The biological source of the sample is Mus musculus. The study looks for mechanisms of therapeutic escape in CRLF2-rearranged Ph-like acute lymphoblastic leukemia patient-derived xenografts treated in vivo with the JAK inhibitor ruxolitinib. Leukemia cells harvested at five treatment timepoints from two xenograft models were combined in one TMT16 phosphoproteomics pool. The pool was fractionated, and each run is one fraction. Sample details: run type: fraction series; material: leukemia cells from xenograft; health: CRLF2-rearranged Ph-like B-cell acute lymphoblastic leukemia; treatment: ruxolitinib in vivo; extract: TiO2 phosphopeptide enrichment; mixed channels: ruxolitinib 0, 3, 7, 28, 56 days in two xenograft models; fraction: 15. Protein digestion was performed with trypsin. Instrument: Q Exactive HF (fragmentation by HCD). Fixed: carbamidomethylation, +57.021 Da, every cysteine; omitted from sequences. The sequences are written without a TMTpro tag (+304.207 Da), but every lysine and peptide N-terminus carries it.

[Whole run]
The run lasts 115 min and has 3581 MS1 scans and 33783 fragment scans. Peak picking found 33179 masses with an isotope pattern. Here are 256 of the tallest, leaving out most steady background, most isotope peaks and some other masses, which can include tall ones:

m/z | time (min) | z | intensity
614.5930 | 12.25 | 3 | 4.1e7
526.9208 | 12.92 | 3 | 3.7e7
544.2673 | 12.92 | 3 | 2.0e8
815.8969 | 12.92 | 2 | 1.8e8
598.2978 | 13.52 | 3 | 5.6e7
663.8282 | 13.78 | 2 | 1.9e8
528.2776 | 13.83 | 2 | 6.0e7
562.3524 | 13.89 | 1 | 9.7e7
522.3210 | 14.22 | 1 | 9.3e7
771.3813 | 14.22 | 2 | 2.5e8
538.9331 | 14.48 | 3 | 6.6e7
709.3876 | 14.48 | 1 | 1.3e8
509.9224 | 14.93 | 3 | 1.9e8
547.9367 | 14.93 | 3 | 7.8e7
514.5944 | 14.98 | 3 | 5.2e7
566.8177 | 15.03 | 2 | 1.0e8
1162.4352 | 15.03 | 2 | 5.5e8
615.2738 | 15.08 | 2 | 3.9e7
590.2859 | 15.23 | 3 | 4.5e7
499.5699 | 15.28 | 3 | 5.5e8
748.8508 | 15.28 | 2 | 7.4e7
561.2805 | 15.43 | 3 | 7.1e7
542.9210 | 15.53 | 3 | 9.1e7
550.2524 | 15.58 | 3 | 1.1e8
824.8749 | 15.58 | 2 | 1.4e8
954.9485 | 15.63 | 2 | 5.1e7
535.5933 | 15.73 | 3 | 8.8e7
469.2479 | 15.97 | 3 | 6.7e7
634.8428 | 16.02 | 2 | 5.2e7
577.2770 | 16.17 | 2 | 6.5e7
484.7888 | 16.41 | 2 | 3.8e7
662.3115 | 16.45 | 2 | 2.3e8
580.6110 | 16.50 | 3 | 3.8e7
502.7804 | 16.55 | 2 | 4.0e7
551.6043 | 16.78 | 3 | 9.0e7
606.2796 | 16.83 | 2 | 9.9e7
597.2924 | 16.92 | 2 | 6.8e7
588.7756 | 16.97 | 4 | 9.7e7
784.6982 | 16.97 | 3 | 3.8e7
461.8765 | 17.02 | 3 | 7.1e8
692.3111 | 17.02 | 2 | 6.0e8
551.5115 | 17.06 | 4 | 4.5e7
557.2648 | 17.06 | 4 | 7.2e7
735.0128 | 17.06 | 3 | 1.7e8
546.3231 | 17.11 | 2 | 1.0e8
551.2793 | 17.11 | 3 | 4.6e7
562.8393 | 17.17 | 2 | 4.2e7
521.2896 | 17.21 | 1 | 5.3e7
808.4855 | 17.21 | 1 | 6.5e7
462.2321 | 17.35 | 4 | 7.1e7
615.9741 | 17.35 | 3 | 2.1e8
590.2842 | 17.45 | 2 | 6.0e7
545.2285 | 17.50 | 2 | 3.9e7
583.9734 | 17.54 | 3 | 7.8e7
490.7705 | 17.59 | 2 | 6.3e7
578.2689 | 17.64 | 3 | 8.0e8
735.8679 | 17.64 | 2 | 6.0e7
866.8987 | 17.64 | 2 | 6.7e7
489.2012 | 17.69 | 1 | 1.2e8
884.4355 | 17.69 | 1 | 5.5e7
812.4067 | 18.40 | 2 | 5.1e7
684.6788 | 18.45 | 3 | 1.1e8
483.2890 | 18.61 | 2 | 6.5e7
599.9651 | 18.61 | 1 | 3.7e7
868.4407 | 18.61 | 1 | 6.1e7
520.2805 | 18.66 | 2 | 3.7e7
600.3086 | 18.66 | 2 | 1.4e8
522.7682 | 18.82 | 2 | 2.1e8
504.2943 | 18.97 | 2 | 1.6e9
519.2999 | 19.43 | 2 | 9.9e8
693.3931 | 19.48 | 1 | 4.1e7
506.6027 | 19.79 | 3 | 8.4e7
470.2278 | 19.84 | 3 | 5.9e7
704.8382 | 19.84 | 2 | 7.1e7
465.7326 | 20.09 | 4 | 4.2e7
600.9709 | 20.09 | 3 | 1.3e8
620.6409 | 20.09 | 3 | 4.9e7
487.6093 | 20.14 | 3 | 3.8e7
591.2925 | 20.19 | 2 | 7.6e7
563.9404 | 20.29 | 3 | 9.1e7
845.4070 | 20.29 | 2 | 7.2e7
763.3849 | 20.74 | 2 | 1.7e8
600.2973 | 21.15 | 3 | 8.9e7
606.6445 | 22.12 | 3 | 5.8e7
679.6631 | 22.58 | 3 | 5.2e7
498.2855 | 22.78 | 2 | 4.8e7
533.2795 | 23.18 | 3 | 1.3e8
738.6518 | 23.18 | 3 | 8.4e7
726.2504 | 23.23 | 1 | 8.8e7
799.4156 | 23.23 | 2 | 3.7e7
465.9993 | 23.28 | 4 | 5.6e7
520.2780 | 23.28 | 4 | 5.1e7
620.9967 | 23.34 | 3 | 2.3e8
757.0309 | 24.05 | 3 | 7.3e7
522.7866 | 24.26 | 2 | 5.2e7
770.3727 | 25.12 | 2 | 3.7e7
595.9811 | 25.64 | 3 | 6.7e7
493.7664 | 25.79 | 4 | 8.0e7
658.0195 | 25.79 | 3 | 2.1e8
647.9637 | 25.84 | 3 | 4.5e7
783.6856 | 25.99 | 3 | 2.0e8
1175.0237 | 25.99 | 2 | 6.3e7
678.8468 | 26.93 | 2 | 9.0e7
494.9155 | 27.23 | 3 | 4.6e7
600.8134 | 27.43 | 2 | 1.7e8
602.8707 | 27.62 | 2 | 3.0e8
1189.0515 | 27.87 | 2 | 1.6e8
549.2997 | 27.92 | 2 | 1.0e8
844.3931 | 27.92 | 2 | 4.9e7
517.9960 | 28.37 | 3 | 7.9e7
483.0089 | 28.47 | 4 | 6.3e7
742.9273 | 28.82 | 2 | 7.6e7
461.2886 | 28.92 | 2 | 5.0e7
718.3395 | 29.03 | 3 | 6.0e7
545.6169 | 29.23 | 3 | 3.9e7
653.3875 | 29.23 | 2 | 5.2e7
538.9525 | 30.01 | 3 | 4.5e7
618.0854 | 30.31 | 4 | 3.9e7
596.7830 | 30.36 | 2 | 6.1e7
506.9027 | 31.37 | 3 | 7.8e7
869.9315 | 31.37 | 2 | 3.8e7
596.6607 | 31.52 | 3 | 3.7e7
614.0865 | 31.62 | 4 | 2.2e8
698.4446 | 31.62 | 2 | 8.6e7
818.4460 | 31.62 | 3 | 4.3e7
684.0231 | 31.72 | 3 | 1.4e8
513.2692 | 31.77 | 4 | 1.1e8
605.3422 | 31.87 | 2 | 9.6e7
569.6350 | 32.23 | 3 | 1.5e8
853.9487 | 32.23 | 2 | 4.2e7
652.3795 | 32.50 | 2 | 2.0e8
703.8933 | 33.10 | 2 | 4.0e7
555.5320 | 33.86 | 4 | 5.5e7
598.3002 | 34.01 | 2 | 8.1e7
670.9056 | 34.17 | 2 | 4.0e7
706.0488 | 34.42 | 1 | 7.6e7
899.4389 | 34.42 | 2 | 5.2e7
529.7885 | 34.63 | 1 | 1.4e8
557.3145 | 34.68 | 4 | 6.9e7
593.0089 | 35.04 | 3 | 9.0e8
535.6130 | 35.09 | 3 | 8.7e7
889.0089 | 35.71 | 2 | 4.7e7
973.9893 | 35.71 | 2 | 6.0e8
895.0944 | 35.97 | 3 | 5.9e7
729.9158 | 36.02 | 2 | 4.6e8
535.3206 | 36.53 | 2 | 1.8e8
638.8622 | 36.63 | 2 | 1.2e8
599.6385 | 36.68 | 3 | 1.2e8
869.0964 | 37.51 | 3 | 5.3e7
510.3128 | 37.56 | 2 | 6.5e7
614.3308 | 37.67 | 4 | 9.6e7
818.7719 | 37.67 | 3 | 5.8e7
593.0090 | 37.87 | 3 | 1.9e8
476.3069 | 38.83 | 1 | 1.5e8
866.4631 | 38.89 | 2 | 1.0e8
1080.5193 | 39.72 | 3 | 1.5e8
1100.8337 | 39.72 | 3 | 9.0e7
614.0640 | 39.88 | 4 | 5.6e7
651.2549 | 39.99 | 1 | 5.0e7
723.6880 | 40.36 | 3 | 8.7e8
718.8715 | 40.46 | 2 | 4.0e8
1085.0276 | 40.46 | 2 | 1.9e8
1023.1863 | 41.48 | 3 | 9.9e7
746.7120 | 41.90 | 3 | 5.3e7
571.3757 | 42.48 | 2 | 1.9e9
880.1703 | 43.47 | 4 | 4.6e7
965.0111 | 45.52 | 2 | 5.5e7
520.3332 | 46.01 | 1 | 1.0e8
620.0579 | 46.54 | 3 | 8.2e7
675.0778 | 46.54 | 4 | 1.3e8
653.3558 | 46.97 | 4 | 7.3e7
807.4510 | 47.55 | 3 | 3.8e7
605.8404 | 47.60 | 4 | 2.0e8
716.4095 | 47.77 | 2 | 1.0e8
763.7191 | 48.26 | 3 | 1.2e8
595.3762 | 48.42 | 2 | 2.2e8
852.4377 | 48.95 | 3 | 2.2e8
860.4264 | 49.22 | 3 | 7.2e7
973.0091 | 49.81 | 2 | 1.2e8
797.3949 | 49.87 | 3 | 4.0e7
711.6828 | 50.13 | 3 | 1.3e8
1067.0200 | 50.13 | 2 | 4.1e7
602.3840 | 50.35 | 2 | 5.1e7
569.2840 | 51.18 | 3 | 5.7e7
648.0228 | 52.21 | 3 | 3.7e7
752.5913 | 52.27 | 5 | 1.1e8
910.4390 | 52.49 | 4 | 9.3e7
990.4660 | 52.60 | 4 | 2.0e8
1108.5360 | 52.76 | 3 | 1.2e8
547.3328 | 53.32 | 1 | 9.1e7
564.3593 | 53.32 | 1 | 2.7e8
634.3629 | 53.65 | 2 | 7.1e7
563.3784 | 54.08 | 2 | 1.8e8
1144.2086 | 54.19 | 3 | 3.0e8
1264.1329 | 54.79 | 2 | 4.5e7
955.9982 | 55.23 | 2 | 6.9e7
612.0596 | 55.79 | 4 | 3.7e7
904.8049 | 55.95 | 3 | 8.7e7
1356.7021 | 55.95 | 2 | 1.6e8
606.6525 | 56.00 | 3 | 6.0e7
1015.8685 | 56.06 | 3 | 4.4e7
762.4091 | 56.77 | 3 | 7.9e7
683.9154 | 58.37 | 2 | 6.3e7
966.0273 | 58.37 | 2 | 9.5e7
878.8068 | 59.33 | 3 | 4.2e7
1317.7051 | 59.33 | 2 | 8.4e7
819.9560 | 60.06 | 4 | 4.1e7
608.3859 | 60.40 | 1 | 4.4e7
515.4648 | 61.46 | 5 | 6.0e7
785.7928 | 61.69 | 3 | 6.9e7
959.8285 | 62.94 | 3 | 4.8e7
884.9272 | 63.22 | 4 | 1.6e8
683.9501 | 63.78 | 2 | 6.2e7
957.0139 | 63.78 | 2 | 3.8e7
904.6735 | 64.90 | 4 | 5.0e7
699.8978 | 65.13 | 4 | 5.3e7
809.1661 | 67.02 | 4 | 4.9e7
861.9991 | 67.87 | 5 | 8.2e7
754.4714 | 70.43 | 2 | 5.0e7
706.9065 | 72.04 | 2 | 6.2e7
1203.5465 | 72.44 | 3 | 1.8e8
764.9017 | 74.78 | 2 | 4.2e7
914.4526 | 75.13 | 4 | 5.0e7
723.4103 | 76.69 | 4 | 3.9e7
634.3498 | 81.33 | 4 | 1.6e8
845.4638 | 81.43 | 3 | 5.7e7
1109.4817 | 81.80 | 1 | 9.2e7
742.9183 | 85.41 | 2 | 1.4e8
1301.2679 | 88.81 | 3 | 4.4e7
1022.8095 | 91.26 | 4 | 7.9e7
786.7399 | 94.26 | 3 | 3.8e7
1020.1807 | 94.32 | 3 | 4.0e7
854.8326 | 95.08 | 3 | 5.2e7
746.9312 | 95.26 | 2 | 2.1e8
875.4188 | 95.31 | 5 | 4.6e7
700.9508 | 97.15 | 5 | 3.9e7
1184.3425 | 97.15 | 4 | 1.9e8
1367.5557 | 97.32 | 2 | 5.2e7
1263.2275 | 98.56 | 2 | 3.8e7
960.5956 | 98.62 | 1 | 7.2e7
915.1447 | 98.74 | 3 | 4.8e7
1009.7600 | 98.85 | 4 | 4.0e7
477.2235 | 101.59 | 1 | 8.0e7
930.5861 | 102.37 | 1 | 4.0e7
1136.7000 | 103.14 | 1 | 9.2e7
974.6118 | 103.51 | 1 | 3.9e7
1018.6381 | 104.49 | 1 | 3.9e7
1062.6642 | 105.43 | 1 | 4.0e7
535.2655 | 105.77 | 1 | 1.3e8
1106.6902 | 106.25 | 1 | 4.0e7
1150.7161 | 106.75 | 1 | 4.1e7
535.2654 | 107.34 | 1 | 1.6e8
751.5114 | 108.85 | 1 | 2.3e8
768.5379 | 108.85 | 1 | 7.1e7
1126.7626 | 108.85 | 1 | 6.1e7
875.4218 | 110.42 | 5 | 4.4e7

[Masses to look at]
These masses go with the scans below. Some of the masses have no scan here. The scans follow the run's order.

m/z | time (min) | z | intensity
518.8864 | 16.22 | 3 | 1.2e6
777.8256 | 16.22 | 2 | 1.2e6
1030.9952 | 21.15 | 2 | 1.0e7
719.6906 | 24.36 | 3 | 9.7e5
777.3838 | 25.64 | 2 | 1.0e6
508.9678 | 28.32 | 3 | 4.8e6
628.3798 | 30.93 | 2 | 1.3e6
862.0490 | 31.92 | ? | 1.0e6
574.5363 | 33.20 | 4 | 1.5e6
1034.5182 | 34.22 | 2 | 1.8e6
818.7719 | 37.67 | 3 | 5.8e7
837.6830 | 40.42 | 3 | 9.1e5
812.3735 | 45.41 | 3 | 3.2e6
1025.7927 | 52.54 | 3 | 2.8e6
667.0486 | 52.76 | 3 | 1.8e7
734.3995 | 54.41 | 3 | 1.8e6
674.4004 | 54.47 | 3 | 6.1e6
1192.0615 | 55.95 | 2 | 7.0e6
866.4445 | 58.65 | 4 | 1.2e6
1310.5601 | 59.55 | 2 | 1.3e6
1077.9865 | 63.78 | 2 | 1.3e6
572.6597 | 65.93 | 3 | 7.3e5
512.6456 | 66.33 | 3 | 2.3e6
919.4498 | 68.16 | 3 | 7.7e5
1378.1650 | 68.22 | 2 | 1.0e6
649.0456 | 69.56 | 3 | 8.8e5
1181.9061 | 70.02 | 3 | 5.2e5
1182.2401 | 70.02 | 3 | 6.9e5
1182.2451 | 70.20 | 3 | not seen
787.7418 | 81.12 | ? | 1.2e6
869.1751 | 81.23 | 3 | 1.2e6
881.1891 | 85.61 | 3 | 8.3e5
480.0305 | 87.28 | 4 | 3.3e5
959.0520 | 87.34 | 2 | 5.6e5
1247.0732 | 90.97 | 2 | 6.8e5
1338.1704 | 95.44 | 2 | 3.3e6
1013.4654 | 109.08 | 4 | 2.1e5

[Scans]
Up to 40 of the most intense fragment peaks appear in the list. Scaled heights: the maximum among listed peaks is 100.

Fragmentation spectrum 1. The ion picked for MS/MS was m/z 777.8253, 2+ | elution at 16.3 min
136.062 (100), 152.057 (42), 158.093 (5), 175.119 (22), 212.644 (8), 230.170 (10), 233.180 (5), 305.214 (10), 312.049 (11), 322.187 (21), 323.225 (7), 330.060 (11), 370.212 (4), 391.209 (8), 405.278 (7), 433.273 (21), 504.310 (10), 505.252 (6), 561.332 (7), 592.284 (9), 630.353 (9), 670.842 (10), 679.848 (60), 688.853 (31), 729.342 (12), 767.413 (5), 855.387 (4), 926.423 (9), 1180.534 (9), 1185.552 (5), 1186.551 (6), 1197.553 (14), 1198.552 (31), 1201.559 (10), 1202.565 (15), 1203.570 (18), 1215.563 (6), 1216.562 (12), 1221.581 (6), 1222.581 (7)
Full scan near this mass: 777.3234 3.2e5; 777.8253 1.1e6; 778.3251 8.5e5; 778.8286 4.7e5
Candidates:
- QAGS[Phospho]HSNS[Phospho]FR | 98%
Annotated peaks:
y(1)-NH3 158.093
y(1) 175.119
tag ion 305.214
y(2) 322.187
y(3)-H3PO4 391.209
a(1) 405.278
b(1) 433.273
b(2) 504.310
y(4)-H3PO4 505.252
b(3) 561.332
y(5)-H3PO4 592.284
b(4)-H3PO4 630.353
y(6)-H3PO4 729.342
b(5)-H3PO4 767.413

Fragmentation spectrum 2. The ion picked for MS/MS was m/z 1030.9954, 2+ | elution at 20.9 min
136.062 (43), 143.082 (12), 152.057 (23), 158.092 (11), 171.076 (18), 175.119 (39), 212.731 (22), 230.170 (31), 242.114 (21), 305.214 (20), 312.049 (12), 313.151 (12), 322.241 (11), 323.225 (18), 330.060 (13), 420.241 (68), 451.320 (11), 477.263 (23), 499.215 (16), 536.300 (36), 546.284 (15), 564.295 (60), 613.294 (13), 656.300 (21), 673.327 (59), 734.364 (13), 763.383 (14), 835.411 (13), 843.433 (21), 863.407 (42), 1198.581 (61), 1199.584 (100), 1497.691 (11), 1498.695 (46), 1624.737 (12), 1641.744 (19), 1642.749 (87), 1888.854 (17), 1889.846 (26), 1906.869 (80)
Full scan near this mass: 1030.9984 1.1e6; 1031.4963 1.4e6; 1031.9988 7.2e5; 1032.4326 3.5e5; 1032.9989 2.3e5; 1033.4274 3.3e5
Candidates:
- DGSP[Oxidation]GEP[Oxidation]GANGLP[Oxidation]GAAGER | 40%
Annotated peaks:
internal-AA 143.082
y(1)-NH3 158.092
internal-P[Oxidation]G 171.076
y(1) 175.119
internal-P[Oxidation]GA 242.114
tag ion 305.214
internal-P[Oxidation]GAA 313.151
b(1) 420.241
b(2) 477.263
internal-P[Oxidation]GAAGE 499.215
a(3) 536.300
b(3)-H2O 546.284
b(3) 564.295
y(7)-NH3 656.300
y(7) 673.327
b(5) 734.364
a(6) 835.411
y(9) 843.433
b(6) 863.407
y(13) 1198.581
y(16) 1497.691
y(18) 1641.744

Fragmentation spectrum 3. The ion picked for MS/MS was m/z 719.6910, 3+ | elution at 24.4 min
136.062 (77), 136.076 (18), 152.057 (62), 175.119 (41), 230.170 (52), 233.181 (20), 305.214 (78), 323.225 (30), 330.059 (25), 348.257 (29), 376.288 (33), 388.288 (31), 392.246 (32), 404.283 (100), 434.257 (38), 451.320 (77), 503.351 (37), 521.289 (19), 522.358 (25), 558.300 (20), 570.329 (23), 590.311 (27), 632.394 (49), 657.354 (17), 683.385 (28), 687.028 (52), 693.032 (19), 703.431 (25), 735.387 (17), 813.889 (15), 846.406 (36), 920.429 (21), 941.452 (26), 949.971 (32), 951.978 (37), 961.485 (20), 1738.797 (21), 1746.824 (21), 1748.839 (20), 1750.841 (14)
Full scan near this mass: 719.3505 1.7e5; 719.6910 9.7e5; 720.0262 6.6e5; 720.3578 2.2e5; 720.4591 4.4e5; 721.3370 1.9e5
Candidates:
- SES[Phospho]GGSEYGTGPGRK | 85%
Annotated peaks:
imm Y 136.076
tag ion 305.214
b(1) 392.246
y(1) 451.320
b(2) 521.289
y(8)++ 570.329
b(3)-H3PO4 590.311
precursor-H3PO4+++ 687.028
y(12)++ 735.387
b(7)-H3PO4 920.429

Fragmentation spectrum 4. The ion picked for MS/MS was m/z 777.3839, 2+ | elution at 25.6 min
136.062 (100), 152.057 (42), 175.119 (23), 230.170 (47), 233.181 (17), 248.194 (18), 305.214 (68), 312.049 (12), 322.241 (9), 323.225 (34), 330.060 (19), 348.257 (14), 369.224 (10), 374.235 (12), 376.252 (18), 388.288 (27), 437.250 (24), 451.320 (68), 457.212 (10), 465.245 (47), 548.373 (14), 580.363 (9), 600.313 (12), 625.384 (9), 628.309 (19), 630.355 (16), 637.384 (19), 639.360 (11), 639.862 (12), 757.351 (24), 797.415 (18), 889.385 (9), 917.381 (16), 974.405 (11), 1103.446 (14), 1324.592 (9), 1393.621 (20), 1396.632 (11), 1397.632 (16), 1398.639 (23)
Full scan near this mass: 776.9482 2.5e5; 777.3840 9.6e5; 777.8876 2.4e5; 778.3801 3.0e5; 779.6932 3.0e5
Candidates:
- CYECGEK | 99%
Annotated peaks:
tag ion 305.214
a(1) 437.250
y(1) 451.320
b(1) 465.245
y(2) 580.363
a(2) 600.313
b(2) 628.309
y(3) 637.384
b(3) 757.351
y(4) 797.415
a(4) 889.385
b(4) 917.381
b(5) 974.405
b(6) 1103.446

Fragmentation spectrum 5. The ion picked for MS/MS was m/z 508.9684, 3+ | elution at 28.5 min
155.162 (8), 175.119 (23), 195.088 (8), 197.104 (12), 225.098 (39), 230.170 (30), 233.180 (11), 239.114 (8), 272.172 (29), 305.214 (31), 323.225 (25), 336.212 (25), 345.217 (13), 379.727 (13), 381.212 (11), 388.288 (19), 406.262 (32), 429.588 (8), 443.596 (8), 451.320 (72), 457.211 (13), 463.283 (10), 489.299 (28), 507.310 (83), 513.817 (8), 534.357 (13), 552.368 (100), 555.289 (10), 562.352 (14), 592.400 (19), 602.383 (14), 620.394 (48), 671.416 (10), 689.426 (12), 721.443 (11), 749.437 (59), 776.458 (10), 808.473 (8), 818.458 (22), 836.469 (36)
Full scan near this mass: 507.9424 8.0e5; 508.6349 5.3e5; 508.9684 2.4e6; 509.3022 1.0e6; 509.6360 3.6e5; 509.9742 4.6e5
Candidates:
- TTIESHTK | 99%
Annotated peaks:
internal-SH-CO 197.104
internal-SH 225.098
internal-HT 239.114
tag ion 305.214
y(3)-H2O++ 336.212
y(3)++ 345.217
y(4)-H2O++ 379.727
b(1) 406.262
y(1) 451.320
b(2)-H2O 489.299
b(2) 507.310
y(2)-H2O 534.357
y(2) 552.368
a(3) 592.400
b(3)-H2O 602.383
b(3) 620.394
y(3)-H2O 671.416
y(3) 689.426
a(4) 721.443
b(4) 749.437
y(4) 776.458
a(5) 808.473
b(5)-H2O 818.458
b(5) 836.469

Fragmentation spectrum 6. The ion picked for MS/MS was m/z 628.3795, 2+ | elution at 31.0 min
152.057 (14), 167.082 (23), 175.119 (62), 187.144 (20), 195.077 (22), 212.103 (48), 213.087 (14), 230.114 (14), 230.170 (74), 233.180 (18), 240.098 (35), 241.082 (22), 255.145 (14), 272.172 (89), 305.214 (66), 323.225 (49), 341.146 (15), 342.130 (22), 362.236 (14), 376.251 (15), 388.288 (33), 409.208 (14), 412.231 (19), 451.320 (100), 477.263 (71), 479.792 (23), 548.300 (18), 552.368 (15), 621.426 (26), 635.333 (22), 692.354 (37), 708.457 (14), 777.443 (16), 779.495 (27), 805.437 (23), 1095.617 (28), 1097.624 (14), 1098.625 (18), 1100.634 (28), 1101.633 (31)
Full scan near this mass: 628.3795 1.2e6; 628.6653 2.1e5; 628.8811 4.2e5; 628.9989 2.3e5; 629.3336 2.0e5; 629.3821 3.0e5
Candidates:
- GDASGLK | 99%
Annotated peaks:
tag ion 305.214
b(1) 362.236
y(1) 451.320
b(2) 477.263
b(3) 548.300
y(3) 621.426
b(4) 635.333
b(5) 692.354
y(4) 708.457
a(6) 777.443
y(5) 779.495
b(6) 805.437

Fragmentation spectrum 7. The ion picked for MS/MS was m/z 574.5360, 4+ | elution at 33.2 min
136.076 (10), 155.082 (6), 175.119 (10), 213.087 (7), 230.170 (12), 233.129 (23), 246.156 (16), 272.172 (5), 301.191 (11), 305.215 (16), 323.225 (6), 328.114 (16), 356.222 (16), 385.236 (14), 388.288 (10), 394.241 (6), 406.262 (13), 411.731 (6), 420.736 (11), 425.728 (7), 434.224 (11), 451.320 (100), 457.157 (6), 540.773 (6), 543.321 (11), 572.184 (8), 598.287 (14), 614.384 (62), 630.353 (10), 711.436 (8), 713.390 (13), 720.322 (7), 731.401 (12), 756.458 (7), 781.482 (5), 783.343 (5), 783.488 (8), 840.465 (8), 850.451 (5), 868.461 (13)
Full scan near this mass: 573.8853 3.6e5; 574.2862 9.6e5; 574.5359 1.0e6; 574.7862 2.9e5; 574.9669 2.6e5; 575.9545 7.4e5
Candidates:
- THSTHPDDEDSGPYK as its M+1 isotope | 99%
Annotated peaks:
imm Y 136.076
internal-GP 155.082
internal-PD 213.087
tag ion 305.215
internal-PDD 328.114
y(3)++ 356.222
b(1) 406.262
b(5)-H2O++ 425.728
y(1) 451.320
internal-PDDE 457.157
b(7)++ 540.773
b(2) 543.321
internal-PDDED 572.184
b(8)++ 598.287
y(2) 614.384
b(3) 630.353
y(3) 711.436
b(4)-H2O 713.390
b(10)++ 720.322
b(4) 731.401
b(12)-H2O++ 783.343
a(5) 840.465
b(5)-H2O 850.451
b(5) 868.461

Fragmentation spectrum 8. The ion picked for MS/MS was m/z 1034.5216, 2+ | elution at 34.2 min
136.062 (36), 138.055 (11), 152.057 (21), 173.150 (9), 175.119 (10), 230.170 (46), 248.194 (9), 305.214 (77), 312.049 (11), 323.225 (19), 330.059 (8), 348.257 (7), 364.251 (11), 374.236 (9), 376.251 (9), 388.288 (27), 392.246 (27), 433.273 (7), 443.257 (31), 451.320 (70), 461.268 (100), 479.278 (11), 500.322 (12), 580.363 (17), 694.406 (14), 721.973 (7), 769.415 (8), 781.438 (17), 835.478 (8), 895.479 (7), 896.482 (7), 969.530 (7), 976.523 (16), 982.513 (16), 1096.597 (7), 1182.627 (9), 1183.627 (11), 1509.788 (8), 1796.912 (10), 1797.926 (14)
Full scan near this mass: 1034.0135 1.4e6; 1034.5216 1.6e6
Candidates:
- SSPT[Phospho]QSLSNSNEK as its M+1 isotope | 60%
- SS[Phospho]PTQSLSNSNEK as its M+1 isotope | 35%
Same sequence; the site is what is uncertain.
Annotated peaks, assuming the first:
tag ion 305.214
a(1) 364.251
b(1) 392.246
y(1) 451.320
b(2)-H2O 461.268
b(2) 479.278
y(2) 580.363
y(3) 694.406
y(4) 781.438
y(5) 895.479
y(5) 13C 896.482
y(6) 982.513
y(8) 1182.627
y(8) 13C 1183.627

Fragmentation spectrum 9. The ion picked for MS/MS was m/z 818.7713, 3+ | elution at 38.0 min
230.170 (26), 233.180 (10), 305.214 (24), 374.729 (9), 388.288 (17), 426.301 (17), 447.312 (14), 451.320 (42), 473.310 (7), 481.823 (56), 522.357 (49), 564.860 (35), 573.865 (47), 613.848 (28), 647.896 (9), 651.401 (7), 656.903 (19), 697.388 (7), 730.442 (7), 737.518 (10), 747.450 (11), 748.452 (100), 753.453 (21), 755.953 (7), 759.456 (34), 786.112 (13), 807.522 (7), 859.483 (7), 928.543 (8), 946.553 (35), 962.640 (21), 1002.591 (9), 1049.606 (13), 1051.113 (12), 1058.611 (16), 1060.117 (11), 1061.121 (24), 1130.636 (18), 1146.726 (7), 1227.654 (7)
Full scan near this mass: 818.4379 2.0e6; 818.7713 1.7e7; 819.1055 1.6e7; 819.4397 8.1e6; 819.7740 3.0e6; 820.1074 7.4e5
Candidates:
- KRS[Phospho]PS[Phospho]PSPTPEAK | 65%
- KRS[Phospho]PSPS[Phospho]PTPEAK | 30%
Same sequence; the site is what is uncertain.
Annotated peaks, assuming the first:
tag ion 305.214
y(4)++ 374.729
b(2)++ 447.312
y(1) 451.320
b(3)-H3PO4++ 481.823
y(2) 522.357
b(5)-H3PO4++ 613.848
y(3) 651.401
y(4)-H2O 730.442
b(1) 737.518
y(4) 748.452
precursor-H3PO4+++ 786.112
y(6)-H2O 928.543
y(6) 946.553
b(3)-H3PO4 962.640
y(8) 1130.636
precursor++ 1227.654

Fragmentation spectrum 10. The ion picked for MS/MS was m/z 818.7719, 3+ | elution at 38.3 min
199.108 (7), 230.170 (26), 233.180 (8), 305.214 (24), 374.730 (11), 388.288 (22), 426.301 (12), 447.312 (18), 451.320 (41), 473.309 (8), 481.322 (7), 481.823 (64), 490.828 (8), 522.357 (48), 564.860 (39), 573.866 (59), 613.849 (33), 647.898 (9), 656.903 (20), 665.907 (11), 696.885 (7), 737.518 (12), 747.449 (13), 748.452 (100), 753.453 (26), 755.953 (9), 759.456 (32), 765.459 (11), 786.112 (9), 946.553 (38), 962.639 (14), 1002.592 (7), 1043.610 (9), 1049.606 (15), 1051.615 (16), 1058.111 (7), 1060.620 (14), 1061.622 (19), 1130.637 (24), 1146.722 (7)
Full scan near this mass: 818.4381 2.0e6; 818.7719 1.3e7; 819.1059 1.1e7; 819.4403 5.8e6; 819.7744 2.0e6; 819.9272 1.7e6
Candidates:
- KRS[Phospho]PS[Phospho]PSPTPEAK | 75%
- KRS[Phospho]PSPS[Phospho]PTPEAK | 15%
Same sequence; the site is what is uncertain.
Annotated peaks, assuming the first:
internal-PT 199.108
tag ion 305.214
y(4)++ 374.730
b(2)++ 447.312
y(1) 451.320
b(3)-H3PO4++ 481.823
y(2) 522.357
b(5)-H3PO4++ 613.849
b(1) 737.518
y(4) 748.452
precursor-H3PO4+++ 786.112
y(6) 946.553
b(3)-H3PO4 962.639
b(3) 1060.620
y(8) 1130.637

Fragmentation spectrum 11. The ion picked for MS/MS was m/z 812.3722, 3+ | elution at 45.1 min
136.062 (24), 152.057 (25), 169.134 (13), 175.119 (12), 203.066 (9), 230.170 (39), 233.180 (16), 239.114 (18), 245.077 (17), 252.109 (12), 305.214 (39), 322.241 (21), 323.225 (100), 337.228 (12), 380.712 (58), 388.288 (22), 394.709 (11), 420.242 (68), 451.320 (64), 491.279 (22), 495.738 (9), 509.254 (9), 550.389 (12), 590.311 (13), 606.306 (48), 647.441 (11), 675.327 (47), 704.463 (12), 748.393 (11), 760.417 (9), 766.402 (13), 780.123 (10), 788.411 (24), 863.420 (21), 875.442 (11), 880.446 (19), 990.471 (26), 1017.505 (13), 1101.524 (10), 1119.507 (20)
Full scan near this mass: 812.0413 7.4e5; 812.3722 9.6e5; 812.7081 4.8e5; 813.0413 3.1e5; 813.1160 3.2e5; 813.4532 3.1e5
Candidates: no peptide assigned

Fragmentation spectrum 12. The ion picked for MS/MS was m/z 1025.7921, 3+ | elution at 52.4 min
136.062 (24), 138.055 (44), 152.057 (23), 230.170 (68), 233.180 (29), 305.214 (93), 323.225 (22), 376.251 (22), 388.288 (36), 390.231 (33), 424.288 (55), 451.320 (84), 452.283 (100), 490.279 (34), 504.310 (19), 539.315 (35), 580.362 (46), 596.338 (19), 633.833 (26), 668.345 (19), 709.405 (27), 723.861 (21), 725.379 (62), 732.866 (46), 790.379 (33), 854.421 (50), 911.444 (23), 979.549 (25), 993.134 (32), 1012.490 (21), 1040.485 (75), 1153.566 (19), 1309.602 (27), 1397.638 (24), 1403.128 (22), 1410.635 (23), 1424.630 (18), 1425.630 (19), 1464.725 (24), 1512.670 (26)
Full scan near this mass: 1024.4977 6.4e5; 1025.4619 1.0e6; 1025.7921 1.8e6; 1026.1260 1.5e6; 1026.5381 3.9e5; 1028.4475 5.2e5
Candidates: unidentified

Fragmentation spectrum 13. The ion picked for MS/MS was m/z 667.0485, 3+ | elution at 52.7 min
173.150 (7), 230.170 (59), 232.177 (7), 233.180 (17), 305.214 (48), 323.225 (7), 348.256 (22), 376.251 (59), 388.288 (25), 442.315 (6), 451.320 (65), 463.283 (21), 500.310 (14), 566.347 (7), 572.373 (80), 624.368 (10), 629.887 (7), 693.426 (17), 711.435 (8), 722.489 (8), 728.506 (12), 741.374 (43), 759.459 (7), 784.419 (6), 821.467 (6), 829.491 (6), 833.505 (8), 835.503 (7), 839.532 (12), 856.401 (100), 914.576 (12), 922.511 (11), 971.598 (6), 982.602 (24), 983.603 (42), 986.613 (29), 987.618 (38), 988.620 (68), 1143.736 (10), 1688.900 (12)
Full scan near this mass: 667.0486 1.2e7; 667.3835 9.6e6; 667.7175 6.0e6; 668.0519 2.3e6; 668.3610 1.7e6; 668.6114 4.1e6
Candidates:
- ASYDDPYKK | 99%
Annotated peaks:
tag ion 305.214
a(1) 348.256
b(1) 376.251
y(2)++ 442.315
y(1) 451.320
b(2) 463.283
y(4)++ 572.373
y(5)++ 629.887
internal-PYK 693.426
b(4) 741.374
b(5) 856.401
y(4) 1143.736

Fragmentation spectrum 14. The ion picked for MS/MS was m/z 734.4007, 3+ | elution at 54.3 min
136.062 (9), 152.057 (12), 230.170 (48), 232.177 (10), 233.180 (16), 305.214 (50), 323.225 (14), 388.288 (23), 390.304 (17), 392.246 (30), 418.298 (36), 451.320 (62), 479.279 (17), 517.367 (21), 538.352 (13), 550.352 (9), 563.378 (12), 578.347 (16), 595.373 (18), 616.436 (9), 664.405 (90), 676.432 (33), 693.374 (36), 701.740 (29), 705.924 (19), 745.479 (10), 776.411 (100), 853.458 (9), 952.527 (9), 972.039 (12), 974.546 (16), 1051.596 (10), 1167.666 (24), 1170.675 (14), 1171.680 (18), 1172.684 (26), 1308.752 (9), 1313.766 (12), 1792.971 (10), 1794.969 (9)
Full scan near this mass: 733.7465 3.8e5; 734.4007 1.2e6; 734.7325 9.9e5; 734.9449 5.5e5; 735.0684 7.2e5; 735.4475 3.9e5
Candidates:
- SSVDT[Phospho]PPRLSTPQK | 95%
Annotated peaks:
tag ion 305.214
b(1) 392.246
y(1) 451.320
b(2) 479.279
a(3) 550.352
b(3) 578.347
y(9)++ 664.405
y(3) 676.432
b(4) 693.374
precursor-H3PO4+++ 701.740
y(10)-H3PO4++ 705.924
b(5)-H3PO4 776.411

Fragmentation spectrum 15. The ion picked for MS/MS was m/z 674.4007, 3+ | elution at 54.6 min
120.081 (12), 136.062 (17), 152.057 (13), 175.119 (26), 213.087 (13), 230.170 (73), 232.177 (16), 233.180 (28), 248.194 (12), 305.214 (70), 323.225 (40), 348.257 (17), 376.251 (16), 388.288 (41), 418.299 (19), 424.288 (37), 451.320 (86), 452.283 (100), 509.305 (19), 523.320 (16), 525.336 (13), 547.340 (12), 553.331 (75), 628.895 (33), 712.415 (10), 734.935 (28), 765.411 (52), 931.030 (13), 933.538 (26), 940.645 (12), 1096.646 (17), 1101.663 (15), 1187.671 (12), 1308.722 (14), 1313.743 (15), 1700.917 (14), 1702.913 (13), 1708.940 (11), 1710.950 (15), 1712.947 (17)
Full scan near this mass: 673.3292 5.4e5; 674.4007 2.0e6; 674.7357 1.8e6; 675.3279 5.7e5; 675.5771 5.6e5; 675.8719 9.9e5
Candidates:
- FTPDSQTGKK | 99%
Annotated peaks:
imm F 120.081
internal-PD 213.087
tag ion 305.214
a(1) 424.288
y(1) 451.320
b(1) 452.283
a(2) 525.336
b(2) 553.331
y(6)++ 628.895
y(8)++ 734.935
b(4) 765.411
y(3) 940.645

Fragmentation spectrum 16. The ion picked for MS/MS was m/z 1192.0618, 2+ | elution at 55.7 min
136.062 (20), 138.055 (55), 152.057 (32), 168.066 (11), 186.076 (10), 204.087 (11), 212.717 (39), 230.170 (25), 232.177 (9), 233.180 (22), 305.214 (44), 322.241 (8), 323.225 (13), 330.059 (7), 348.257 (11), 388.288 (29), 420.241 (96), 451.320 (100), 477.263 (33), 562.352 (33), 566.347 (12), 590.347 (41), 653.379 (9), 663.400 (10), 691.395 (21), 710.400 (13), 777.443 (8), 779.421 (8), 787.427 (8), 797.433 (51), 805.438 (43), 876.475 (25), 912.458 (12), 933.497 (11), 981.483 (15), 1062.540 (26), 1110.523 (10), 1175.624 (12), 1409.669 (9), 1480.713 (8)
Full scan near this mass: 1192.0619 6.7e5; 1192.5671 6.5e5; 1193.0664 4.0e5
Candidates:
- DGLTNAGELES[Phospho]DSGSDK | 99%
Annotated peaks:
tag ion 305.214
b(1) 420.241
y(1) 451.320
b(2) 477.263
a(3) 562.352
y(2) 566.347
b(3) 590.347
y(3) 653.379
a(4) 663.400
b(4) 691.395
y(4) 710.400
a(5) 777.443
y(5)-H2O 779.421
b(5)-H2O 787.427
y(5) 797.433
b(5) 805.438
b(6) 876.475
y(6) 912.458
b(7) 933.497
y(7)-H3PO4 981.483
b(8) 1062.540
y(8)-H3PO4 1110.523
b(9) 1175.624
y(11)-H3PO4 1409.669
y(12)-H3PO4 1480.713

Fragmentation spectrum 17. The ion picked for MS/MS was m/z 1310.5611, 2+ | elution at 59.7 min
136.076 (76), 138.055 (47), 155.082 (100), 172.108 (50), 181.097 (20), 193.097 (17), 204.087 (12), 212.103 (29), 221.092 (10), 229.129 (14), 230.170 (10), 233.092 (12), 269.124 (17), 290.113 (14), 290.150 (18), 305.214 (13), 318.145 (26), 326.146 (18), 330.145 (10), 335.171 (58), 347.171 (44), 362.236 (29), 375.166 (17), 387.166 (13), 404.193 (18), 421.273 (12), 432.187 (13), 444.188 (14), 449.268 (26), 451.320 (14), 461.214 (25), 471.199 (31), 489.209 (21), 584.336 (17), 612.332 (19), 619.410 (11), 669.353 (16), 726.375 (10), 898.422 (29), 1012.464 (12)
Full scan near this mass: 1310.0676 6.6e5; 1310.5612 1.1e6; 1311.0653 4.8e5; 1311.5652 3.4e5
Candidates:
- GSYGGGDGGYNGFGGDGGNYGGGPGY | 80%
Annotated peaks:
imm Y 136.076
internal-GGP 212.103
y(2)-H2O 221.092
internal-GGGP 269.124
tag ion 305.214
y(3)-H2O 318.145
b(1) 362.236
y(4)-H2O 375.166
a(2) 421.273
b(2) 449.268
a(3) 584.336
b(3) 612.332
b(4) 669.353
b(5) 726.375
b(7) 898.422
b(9) 1012.464

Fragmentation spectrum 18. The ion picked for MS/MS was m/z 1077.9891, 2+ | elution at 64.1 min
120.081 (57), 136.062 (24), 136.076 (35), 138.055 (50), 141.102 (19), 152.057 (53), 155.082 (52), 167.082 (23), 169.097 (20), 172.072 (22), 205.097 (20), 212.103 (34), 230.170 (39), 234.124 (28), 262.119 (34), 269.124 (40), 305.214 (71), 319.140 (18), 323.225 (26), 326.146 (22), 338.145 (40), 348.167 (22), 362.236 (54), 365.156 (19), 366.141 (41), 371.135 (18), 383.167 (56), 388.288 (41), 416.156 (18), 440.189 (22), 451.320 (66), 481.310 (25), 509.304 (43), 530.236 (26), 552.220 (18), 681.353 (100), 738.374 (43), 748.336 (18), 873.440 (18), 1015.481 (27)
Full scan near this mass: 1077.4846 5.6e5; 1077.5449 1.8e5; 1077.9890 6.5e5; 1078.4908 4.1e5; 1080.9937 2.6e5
Candidates:
- GFGDGYNGYGGGPGGGNFGGS | 55%
Annotated peaks:
imm F 120.081
imm Y 136.076
internal-GGG 172.072
internal-GGP 212.103
internal-FGG 262.119
internal-GGGP 269.124
tag ion 305.214
internal-GNF 319.140
b(1) 362.236
internal-PGGGN 383.167
a(2) 481.310
b(2) 509.304
internal-PGGGNF 530.236
b(4) 681.353
b(5) 738.374
b(7) 1015.481

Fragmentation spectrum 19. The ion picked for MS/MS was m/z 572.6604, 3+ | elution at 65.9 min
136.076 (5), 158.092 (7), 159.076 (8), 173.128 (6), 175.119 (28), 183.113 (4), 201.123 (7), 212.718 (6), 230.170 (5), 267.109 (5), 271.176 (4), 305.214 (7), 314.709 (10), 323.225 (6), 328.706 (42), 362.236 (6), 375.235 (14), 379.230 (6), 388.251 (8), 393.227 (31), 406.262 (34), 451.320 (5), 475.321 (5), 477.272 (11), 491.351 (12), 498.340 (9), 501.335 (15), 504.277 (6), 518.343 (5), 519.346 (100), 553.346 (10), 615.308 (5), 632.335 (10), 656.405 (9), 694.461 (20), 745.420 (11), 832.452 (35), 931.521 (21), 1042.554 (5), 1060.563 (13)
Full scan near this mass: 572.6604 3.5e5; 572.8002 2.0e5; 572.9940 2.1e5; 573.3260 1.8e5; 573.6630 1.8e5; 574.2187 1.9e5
Candidates:
- TLHEVSLQESIR | 99%
Annotated peaks:
y(1)-NH3 158.092
internal-SL-CO 173.128
y(1) 175.119
internal-SL-H2O 183.113
internal-SL 201.123
internal-HE 267.109
y(2)-NH3 271.176
tag ion 305.214
b(3)++ 328.706
y(3) 375.235
b(4)++ 393.227
b(1) 406.262
b(6)-H2O++ 477.272
a(2) 491.351
b(2)-H2O 501.335
y(4) 504.277
b(2) 519.346
y(5)-NH3 615.308
y(5) 632.335
b(3) 656.405
y(6) 745.420
y(7) 832.452
y(8) 931.521
y(9)-H2O 1042.554
y(9) 1060.563

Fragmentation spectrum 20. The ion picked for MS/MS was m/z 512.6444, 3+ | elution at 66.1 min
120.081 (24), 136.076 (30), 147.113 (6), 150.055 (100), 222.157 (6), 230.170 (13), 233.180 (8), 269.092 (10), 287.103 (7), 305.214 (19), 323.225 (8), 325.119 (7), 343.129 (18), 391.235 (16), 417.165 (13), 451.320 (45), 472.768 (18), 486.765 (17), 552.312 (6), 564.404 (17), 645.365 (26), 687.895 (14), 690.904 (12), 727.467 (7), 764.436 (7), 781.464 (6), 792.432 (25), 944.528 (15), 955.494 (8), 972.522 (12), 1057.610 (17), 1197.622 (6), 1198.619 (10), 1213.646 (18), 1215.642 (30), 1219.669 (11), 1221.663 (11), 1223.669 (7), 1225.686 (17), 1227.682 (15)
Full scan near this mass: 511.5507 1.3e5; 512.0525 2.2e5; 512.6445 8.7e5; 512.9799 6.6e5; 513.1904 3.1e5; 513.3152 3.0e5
Candidates:
- RSNFYIK | 90%
Annotated peaks:
imm F 120.081
imm Y 136.076
tag ion 305.214
y(1) 451.320
b(5)++ 486.765
y(2) 564.404
b(3)-NH3 645.365
y(3) 727.467
b(4)-NH3 792.432
a(5) 944.528
b(5)-NH3 955.494
b(5) 972.522

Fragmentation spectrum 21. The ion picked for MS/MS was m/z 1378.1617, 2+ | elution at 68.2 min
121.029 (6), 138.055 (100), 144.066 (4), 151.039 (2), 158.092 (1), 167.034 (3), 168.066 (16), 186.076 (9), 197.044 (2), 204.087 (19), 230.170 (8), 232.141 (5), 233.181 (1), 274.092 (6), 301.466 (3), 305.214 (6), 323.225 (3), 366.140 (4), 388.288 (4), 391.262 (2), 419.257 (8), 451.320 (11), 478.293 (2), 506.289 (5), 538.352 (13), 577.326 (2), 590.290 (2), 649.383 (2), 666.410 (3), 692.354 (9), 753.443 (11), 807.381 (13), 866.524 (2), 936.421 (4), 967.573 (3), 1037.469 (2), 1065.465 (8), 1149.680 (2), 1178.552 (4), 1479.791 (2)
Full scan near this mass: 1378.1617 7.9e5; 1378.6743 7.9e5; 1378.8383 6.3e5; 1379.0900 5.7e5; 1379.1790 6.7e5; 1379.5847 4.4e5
Candidates:
- NSADDEELTNDS[Phospho]LTLSQSK | 90%
- NSADDEELT[Phospho]NDSLTLSQSK | 5%
Same sequence; the site is what is uncertain.
Annotated peaks, assuming the first:
tag ion 305.214
a(1) 391.262
b(1) 419.257
y(1) 451.320
a(2) 478.293
b(2) 506.289
y(2) 538.352
b(3) 577.326
y(3)-NH3 649.383
y(3) 666.410
b(4) 692.354
y(4) 753.443
b(5) 807.381
y(5) 866.524
b(6) 936.421
y(6) 967.573
a(7) 1037.469
b(7) 1065.465
y(8)-H3PO4 1149.680
b(8) 1178.552
y(11)-H3PO4 1479.791

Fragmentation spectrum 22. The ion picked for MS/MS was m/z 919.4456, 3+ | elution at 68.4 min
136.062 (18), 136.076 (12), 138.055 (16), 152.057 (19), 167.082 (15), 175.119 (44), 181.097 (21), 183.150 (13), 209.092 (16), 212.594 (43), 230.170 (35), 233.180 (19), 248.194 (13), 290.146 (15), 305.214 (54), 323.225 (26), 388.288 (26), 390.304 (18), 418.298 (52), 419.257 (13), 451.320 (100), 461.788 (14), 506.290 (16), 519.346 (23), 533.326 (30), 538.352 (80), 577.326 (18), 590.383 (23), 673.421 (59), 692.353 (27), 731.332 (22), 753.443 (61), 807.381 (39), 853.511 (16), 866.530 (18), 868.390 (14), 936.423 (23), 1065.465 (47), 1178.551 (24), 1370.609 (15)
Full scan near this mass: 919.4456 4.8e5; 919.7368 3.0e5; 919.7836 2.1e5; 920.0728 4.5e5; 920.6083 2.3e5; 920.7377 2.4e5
Candidates:
- NSADDEELTNDS[Phospho]LTLSQSK as its M+1 isotope | 45%
- NSADDEELTNDSLT[Phospho]LSQSK as its M+1 isotope | 35%
- NSADDEELT[Phospho]NDSLTLSQSK as its M+1 isotope | 20%
Same sequence; the site is what is uncertain.
Annotated peaks, assuming the first:
tag ion 305.214
b(1) 419.257
y(1) 451.320
b(2) 506.290
y(2) 538.352
b(3) 577.326
b(4) 692.353
y(4) 753.443
b(5) 807.381
y(5) 866.530
b(6) 936.423
b(7) 1065.465
b(8) 1178.551

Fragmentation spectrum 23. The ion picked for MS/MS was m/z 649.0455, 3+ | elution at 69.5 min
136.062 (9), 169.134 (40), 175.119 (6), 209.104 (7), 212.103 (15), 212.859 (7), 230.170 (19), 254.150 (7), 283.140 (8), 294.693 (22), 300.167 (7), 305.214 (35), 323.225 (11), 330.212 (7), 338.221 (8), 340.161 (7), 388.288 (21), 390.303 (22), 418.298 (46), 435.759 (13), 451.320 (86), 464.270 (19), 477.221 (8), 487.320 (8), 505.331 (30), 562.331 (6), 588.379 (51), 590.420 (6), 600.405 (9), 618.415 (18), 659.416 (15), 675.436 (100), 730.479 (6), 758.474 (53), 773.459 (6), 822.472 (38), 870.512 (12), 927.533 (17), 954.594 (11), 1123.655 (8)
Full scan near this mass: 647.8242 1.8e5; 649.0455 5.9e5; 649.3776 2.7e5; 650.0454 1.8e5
Candidates:
- ISLGM[Oxidation]PVGPNAHK | 99%
Annotated peaks:
internal-AH 209.104
internal-PN 212.103
internal-PVG 254.150
internal-PNA 283.140
y(2)++ 294.693
tag ion 305.214
y(3)++ 330.212
internal-GPNA 340.161
a(1) 390.303
b(1) 418.298
y(5)++ 435.759
y(1) 451.320
y(6)++ 464.270
b(2)-H2O 487.320
b(2) 505.331
y(8)++ 562.331
y(2) 588.379
a(3) 590.420
b(3)-H2O 600.405
b(3) 618.415
y(3) 659.416
b(4) 675.436
b(5)-CH4SO 758.474
y(4) 773.459
b(5) 822.472
y(5) 870.512
y(6) 927.533
b(7)-CH4SO 954.594
y(8) 1123.655

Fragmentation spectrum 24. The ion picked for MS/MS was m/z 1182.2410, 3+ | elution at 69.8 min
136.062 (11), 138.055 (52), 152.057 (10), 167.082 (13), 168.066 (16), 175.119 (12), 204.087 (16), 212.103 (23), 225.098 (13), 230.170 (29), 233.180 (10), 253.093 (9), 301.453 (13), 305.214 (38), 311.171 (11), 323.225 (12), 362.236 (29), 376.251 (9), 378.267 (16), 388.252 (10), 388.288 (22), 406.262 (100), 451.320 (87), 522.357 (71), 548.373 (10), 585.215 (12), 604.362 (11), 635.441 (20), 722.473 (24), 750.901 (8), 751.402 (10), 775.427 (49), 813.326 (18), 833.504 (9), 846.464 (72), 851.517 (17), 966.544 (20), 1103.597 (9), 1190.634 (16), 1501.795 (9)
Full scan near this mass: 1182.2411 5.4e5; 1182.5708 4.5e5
Candidates:
- TPTGNAPS[Phospho]SESDIDISSPNVSHDESIAK as its M+1 isotope | 25%
- TPTGNAPSSESDIDISS[Phospho]PNVSHDESIAK as its M+1 isotope | 20%
- TPTGNAPSS[Phospho]ESDIDISSPNVSHDESIAK as its M+1 isotope | 20%
- TPTGNAPSSES[Phospho]DIDISSPNVSHDESIAK as its M+1 isotope | 15%
Same sequence; the site is what is uncertain.
Annotated peaks, assuming the first:
internal-PN 212.103
internal-SH 225.098
internal-HD 253.093
tag ion 305.214
internal-PNV 311.171
a(1) 378.267
b(1) 406.262
y(1) 451.320
y(2) 522.357
b(3) 604.362
y(3) 635.441
y(4) 722.473
y(11)++ 750.901
y(11)++ 13C 751.402
b(5) 775.427
y(5)-H2O 833.504
b(6) 846.464
y(5) 851.517
y(6) 966.544
y(7) 1103.597
y(8) 1190.634

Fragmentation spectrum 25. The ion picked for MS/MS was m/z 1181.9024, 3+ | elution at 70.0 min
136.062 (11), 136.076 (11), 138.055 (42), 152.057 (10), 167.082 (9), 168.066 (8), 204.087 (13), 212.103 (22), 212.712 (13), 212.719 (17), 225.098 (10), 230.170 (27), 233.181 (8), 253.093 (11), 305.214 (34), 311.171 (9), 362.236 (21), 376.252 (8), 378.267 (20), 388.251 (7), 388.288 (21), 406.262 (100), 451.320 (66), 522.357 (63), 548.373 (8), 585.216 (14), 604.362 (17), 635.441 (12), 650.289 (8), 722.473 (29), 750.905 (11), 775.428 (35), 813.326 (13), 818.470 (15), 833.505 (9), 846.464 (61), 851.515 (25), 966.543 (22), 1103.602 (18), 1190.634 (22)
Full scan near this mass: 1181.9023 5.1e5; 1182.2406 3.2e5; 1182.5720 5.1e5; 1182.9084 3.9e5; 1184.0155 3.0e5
Candidates:
- TPTGNAPS[Phospho]SESDIDISSPNVSHDESIAK | 25%
- TPTGNAPSSESDIDISS[Phospho]PNVSHDESIAK | 25%
- TPTGNAPSS[Phospho]ESDIDISSPNVSHDESIAK | 20%
- TPTGNAPSSES[Phospho]DIDISSPNVSHDESIAK | 15%
Same sequence; the site is what is uncertain.
Annotated peaks, assuming the first:
internal-PN 212.103
internal-SH 225.098
internal-HD 253.093
tag ion 305.214
internal-PNV 311.171
a(1) 378.267
b(1) 406.262
y(1) 451.320
y(2) 522.357
b(3) 604.362
y(3) 635.441
internal-PNVSHD 650.289
y(4) 722.473
y(11)++ 750.905
b(5) 775.428
a(6) 818.470
y(5)-H2O 833.505
b(6) 846.464
y(5) 851.515
y(6) 966.543
y(7) 1103.602
y(8) 1190.634

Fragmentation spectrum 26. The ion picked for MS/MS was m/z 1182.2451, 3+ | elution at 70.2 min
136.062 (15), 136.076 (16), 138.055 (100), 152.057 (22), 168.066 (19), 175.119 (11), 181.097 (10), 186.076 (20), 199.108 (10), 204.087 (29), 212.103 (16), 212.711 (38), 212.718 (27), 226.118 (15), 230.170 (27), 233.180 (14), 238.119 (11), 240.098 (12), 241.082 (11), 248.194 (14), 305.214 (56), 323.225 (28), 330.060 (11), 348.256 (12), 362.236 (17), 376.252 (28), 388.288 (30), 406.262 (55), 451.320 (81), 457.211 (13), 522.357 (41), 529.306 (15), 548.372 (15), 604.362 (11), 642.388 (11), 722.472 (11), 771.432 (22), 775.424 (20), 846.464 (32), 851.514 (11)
Candidates:
- TPTGNAPS[Phospho]SESDIDISSPNVSHDESIAK as its M+1 isotope | 25%
- TPTGNAPSS[Phospho]ESDIDISSPNVSHDESIAK as its M+1 isotope | 15%
- TPTGNAPSSESDIDISSPNVS[Phospho]HDESIAK as its M+1 isotope | 15%
- TPTGNAPSSESDIDISS[Phospho]PNVSHDESIAK as its M+1 isotope | 15%
Same sequence; the site is what is uncertain.
Annotated peaks, assuming the first:
tag ion 305.214
b(1) 406.262
y(1) 451.320
y(2) 522.357
b(3) 604.362
y(4) 722.472
b(5) 775.424
b(6) 846.464
y(5) 851.514

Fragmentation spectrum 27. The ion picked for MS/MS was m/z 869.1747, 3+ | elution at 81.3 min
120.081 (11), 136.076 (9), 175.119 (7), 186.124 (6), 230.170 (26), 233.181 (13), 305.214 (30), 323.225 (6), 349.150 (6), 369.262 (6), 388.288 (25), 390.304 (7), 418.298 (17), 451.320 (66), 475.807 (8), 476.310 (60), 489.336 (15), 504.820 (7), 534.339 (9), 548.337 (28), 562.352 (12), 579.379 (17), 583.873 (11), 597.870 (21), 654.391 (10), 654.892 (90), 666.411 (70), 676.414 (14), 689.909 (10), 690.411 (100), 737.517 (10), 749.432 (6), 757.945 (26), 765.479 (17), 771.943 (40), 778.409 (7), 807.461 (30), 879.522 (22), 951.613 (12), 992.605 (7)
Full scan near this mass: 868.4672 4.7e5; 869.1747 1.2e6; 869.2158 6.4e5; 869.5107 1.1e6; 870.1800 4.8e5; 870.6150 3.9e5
Candidates:
- KVDGSVNAYAINVSQK | 99%
Annotated peaks:
imm Y 136.076
tag ion 305.214
internal-NAY 349.150
b(1)++ 369.262
y(1) 451.320
b(3)++ 476.310
b(4)++ 504.820
b(5)++ 548.337
y(2)-NH3 562.352
y(2) 579.379
b(6)++ 597.870
b(7)++ 654.892
y(3) 666.411
b(8)++ 690.411
b(1) 737.517
y(4) 765.479
b(9)++ 771.943
b(10)++ 807.461
y(5) 879.522
b(3) 951.613
y(6) 992.605

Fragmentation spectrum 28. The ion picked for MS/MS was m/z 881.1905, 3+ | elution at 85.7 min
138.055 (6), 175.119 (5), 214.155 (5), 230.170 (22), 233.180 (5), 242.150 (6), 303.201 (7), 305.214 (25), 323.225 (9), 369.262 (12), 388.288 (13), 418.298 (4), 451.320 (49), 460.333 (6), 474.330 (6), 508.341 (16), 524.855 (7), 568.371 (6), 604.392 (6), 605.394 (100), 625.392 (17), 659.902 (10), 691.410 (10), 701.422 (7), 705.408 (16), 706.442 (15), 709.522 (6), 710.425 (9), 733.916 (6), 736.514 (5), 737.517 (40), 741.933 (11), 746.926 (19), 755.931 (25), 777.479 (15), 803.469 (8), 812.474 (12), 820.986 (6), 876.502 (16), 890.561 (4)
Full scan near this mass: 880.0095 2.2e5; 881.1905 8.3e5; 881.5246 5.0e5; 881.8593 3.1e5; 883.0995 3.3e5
Candidates:
- KPLTSNCTIQIATPGK | 99%
Annotated peaks:
internal-IQ-CO 214.155
internal-IQ 242.150
y(3)++ 303.201
tag ion 305.214
b(1)++ 369.262
y(1) 451.320
b(3)++ 474.330
y(2) 508.341
b(4)++ 524.855
b(5)++ 568.371
y(3) 605.394
b(6)++ 625.392
b(7)++ 705.408
y(4) 706.442
a(1) 709.522
b(1) 737.517
b(8)-H2O++ 746.926
b(8)++ 755.931
y(5) 777.479
b(9)-H2O++ 803.469
b(9)++ 812.474
b(10)++ 876.502
y(6) 890.561

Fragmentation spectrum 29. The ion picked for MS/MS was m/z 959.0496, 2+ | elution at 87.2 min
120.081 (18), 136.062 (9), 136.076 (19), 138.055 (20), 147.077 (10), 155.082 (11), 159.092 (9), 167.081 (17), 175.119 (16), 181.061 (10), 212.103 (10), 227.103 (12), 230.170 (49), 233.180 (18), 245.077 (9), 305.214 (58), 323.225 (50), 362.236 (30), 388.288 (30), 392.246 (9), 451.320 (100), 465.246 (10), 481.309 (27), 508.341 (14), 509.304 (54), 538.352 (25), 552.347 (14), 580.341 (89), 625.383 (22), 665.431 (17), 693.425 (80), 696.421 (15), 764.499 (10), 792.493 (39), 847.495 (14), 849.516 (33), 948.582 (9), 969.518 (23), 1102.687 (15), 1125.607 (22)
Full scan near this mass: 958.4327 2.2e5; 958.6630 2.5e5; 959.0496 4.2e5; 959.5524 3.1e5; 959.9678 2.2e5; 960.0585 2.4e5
Candidates:
- GFALVGVGSEASSK | 99%
Annotated peaks:
imm F 120.081
tag ion 305.214
b(1) 362.236
y(1) 451.320
a(2) 481.309
b(2) 509.304
y(2) 538.352
a(3) 552.347
b(3) 580.341
y(3) 625.383
a(4) 665.431
b(4) 693.425
y(4) 696.421
a(5) 764.499
b(5) 792.493
b(6) 849.516
b(7) 948.582
y(7) 969.518
y(9) 1125.607

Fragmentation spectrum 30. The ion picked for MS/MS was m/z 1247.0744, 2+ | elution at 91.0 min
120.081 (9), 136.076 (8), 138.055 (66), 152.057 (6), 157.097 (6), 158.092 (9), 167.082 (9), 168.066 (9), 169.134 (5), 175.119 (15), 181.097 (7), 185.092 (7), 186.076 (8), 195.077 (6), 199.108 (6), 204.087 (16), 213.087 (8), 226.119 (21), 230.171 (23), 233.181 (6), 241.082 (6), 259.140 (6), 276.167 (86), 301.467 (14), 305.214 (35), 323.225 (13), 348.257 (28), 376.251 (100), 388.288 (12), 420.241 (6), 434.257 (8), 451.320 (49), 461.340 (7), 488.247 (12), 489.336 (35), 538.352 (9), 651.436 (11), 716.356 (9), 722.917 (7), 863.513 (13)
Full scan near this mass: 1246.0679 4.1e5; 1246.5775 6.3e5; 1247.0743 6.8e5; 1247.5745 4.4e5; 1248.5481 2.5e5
Candidates:
- ALPS[Phospho]FPTSECVSDVEPDTR as its M+2 isotope | 40%
- ALPSFPTS[Phospho]ECVSDVEPDTR as its M+2 isotope | 15%
- ALPSFPTSECVS[Phospho]DVEPDTR as its M+2 isotope | 15%
- ALPSFPT[Phospho]SECVSDVEPDTR as its M+2 isotope | 10%
Same sequence; the site is what is uncertain.
Annotated peaks, assuming the first:
imm F 120.081
y(1)-NH3 158.092
y(1) 175.119
internal-PT-H2O 181.097
internal-PD-CO 185.092
internal-PT 199.108
internal-PD 213.087
y(2)-NH3 259.140
y(2) 276.167
tag ion 305.214
a(1) 348.257
b(1) 376.251
a(2) 461.340
y(4) 488.247
b(2) 489.336
y(6) 716.356

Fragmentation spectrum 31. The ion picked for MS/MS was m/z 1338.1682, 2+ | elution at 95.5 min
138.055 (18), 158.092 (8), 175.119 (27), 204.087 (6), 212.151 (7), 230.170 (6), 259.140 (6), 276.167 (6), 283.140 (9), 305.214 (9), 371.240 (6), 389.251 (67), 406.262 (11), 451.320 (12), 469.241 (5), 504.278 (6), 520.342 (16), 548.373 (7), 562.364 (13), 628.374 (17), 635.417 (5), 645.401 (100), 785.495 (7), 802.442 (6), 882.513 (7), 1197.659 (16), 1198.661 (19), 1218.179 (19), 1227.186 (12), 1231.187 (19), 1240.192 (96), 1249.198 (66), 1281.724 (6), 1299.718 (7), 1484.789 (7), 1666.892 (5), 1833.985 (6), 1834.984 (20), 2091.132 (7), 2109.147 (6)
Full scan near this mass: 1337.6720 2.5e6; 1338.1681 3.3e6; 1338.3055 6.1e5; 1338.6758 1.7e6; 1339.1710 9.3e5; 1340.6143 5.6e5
Candidates:
- TRT[Phospho]PASINAT[Phospho]PANINLADLTR as its M+1 isotope | 70%
- TRT[Phospho]PAS[Phospho]INATPANINLADLTR as its M+1 isotope | 15%
Same sequence; the site is what is uncertain.
Annotated peaks, assuming the first:
y(1)-NH3 158.092
y(1) 175.119
y(2)-NH3 259.140
y(2) 276.167
internal-PAN 283.140
tag ion 305.214
y(3)-H2O 371.240
y(3) 389.251
b(1) 406.262
y(4) 504.278
b(2) 562.364
b(3)-H3PO4 645.401
y(7) 802.442
y(11) 1197.659
y(11) 13C 1198.661
y(18)-H3PO4 1833.985
y(18)-H3PO4 13C 1834.984

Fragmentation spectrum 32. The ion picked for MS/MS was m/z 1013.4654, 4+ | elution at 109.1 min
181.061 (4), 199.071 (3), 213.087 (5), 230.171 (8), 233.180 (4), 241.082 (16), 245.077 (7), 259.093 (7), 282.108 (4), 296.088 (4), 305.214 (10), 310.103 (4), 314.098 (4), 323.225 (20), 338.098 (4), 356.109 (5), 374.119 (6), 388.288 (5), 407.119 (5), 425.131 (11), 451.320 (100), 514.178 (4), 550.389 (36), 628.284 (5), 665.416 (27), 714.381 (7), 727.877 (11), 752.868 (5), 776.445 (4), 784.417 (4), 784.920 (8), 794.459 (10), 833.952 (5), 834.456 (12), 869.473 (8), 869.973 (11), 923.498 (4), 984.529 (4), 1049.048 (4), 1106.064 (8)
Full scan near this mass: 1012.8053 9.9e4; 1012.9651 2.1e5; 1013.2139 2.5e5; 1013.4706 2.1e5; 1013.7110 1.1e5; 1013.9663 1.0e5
Candidates: none found

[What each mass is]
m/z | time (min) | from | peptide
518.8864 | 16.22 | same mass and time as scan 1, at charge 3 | QAGS[Phospho]HSNS[Phospho]FR
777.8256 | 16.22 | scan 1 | QAGS[Phospho]HSNS[Phospho]FR
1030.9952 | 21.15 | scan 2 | DGSP[Oxidation]GEP[Oxidation]GANGLP[Oxidation]GAAGER (only a guess)
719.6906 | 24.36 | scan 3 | SES[Phospho]GGSEYGTGPGRK
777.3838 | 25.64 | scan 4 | CYECGEK
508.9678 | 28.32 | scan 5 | TTIESHTK
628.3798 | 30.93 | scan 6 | GDASGLK
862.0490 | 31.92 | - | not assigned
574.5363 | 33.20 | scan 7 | THSTHPDDEDSGPYK as its M+1 isotope
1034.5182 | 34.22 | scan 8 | SSPT[Phospho]QSLSNSNEK as its M+1 isotope (site uncertain)
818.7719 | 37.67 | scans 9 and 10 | KRS[Phospho]PS[Phospho]PSPTPEAK (site uncertain)
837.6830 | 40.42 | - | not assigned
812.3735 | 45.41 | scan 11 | not assigned
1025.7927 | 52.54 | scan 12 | not assigned
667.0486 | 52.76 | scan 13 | ASYDDPYKK
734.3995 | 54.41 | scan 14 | SSVDT[Phospho]PPRLSTPQK
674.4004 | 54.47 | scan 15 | FTPDSQTGKK
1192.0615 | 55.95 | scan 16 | DGLTNAGELES[Phospho]DSGSDK
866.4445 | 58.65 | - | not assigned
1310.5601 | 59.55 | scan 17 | GSYGGGDGGYNGFGGDGGNYGGGPGY (uncertain)
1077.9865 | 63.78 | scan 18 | GFGDGYNGYGGGPGGGNFGGS (uncertain)
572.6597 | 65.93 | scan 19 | TLHEVSLQESIR
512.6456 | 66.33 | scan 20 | RSNFYIK
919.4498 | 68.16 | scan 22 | NSADDEELTNDS[Phospho]LTLSQSK as its M+1 isotope (site uncertain)
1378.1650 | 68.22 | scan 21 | NSADDEELTNDS[Phospho]LTLSQSK (site uncertain)
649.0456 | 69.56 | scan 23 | ISLGM[Oxidation]PVGPNAHK
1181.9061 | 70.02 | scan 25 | TPTGNAPS[Phospho]SESDIDISSPNVSHDESIAK (only a guess)
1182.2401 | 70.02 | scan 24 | TPTGNAPS[Phospho]SESDIDISSPNVSHDESIAK as its M+1 isotope (only a guess)
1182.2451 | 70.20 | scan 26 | TPTGNAPS[Phospho]SESDIDISSPNVSHDESIAK as its M+1 isotope (only a guess)
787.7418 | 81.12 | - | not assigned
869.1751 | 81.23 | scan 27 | KVDGSVNAYAINVSQK
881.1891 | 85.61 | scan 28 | KPLTSNCTIQIATPGK
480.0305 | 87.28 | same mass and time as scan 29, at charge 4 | GFALVGVGSEASSK
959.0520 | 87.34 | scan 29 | GFALVGVGSEASSK
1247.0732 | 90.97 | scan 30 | ALPS[Phospho]FPTSECVSDVEPDTR as its M+2 isotope (site uncertain)
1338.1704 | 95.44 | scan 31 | TRT[Phospho]PASINAT[Phospho]PANINLADLTR as its M+1 isotope (site uncertain)
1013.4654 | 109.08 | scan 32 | not assigned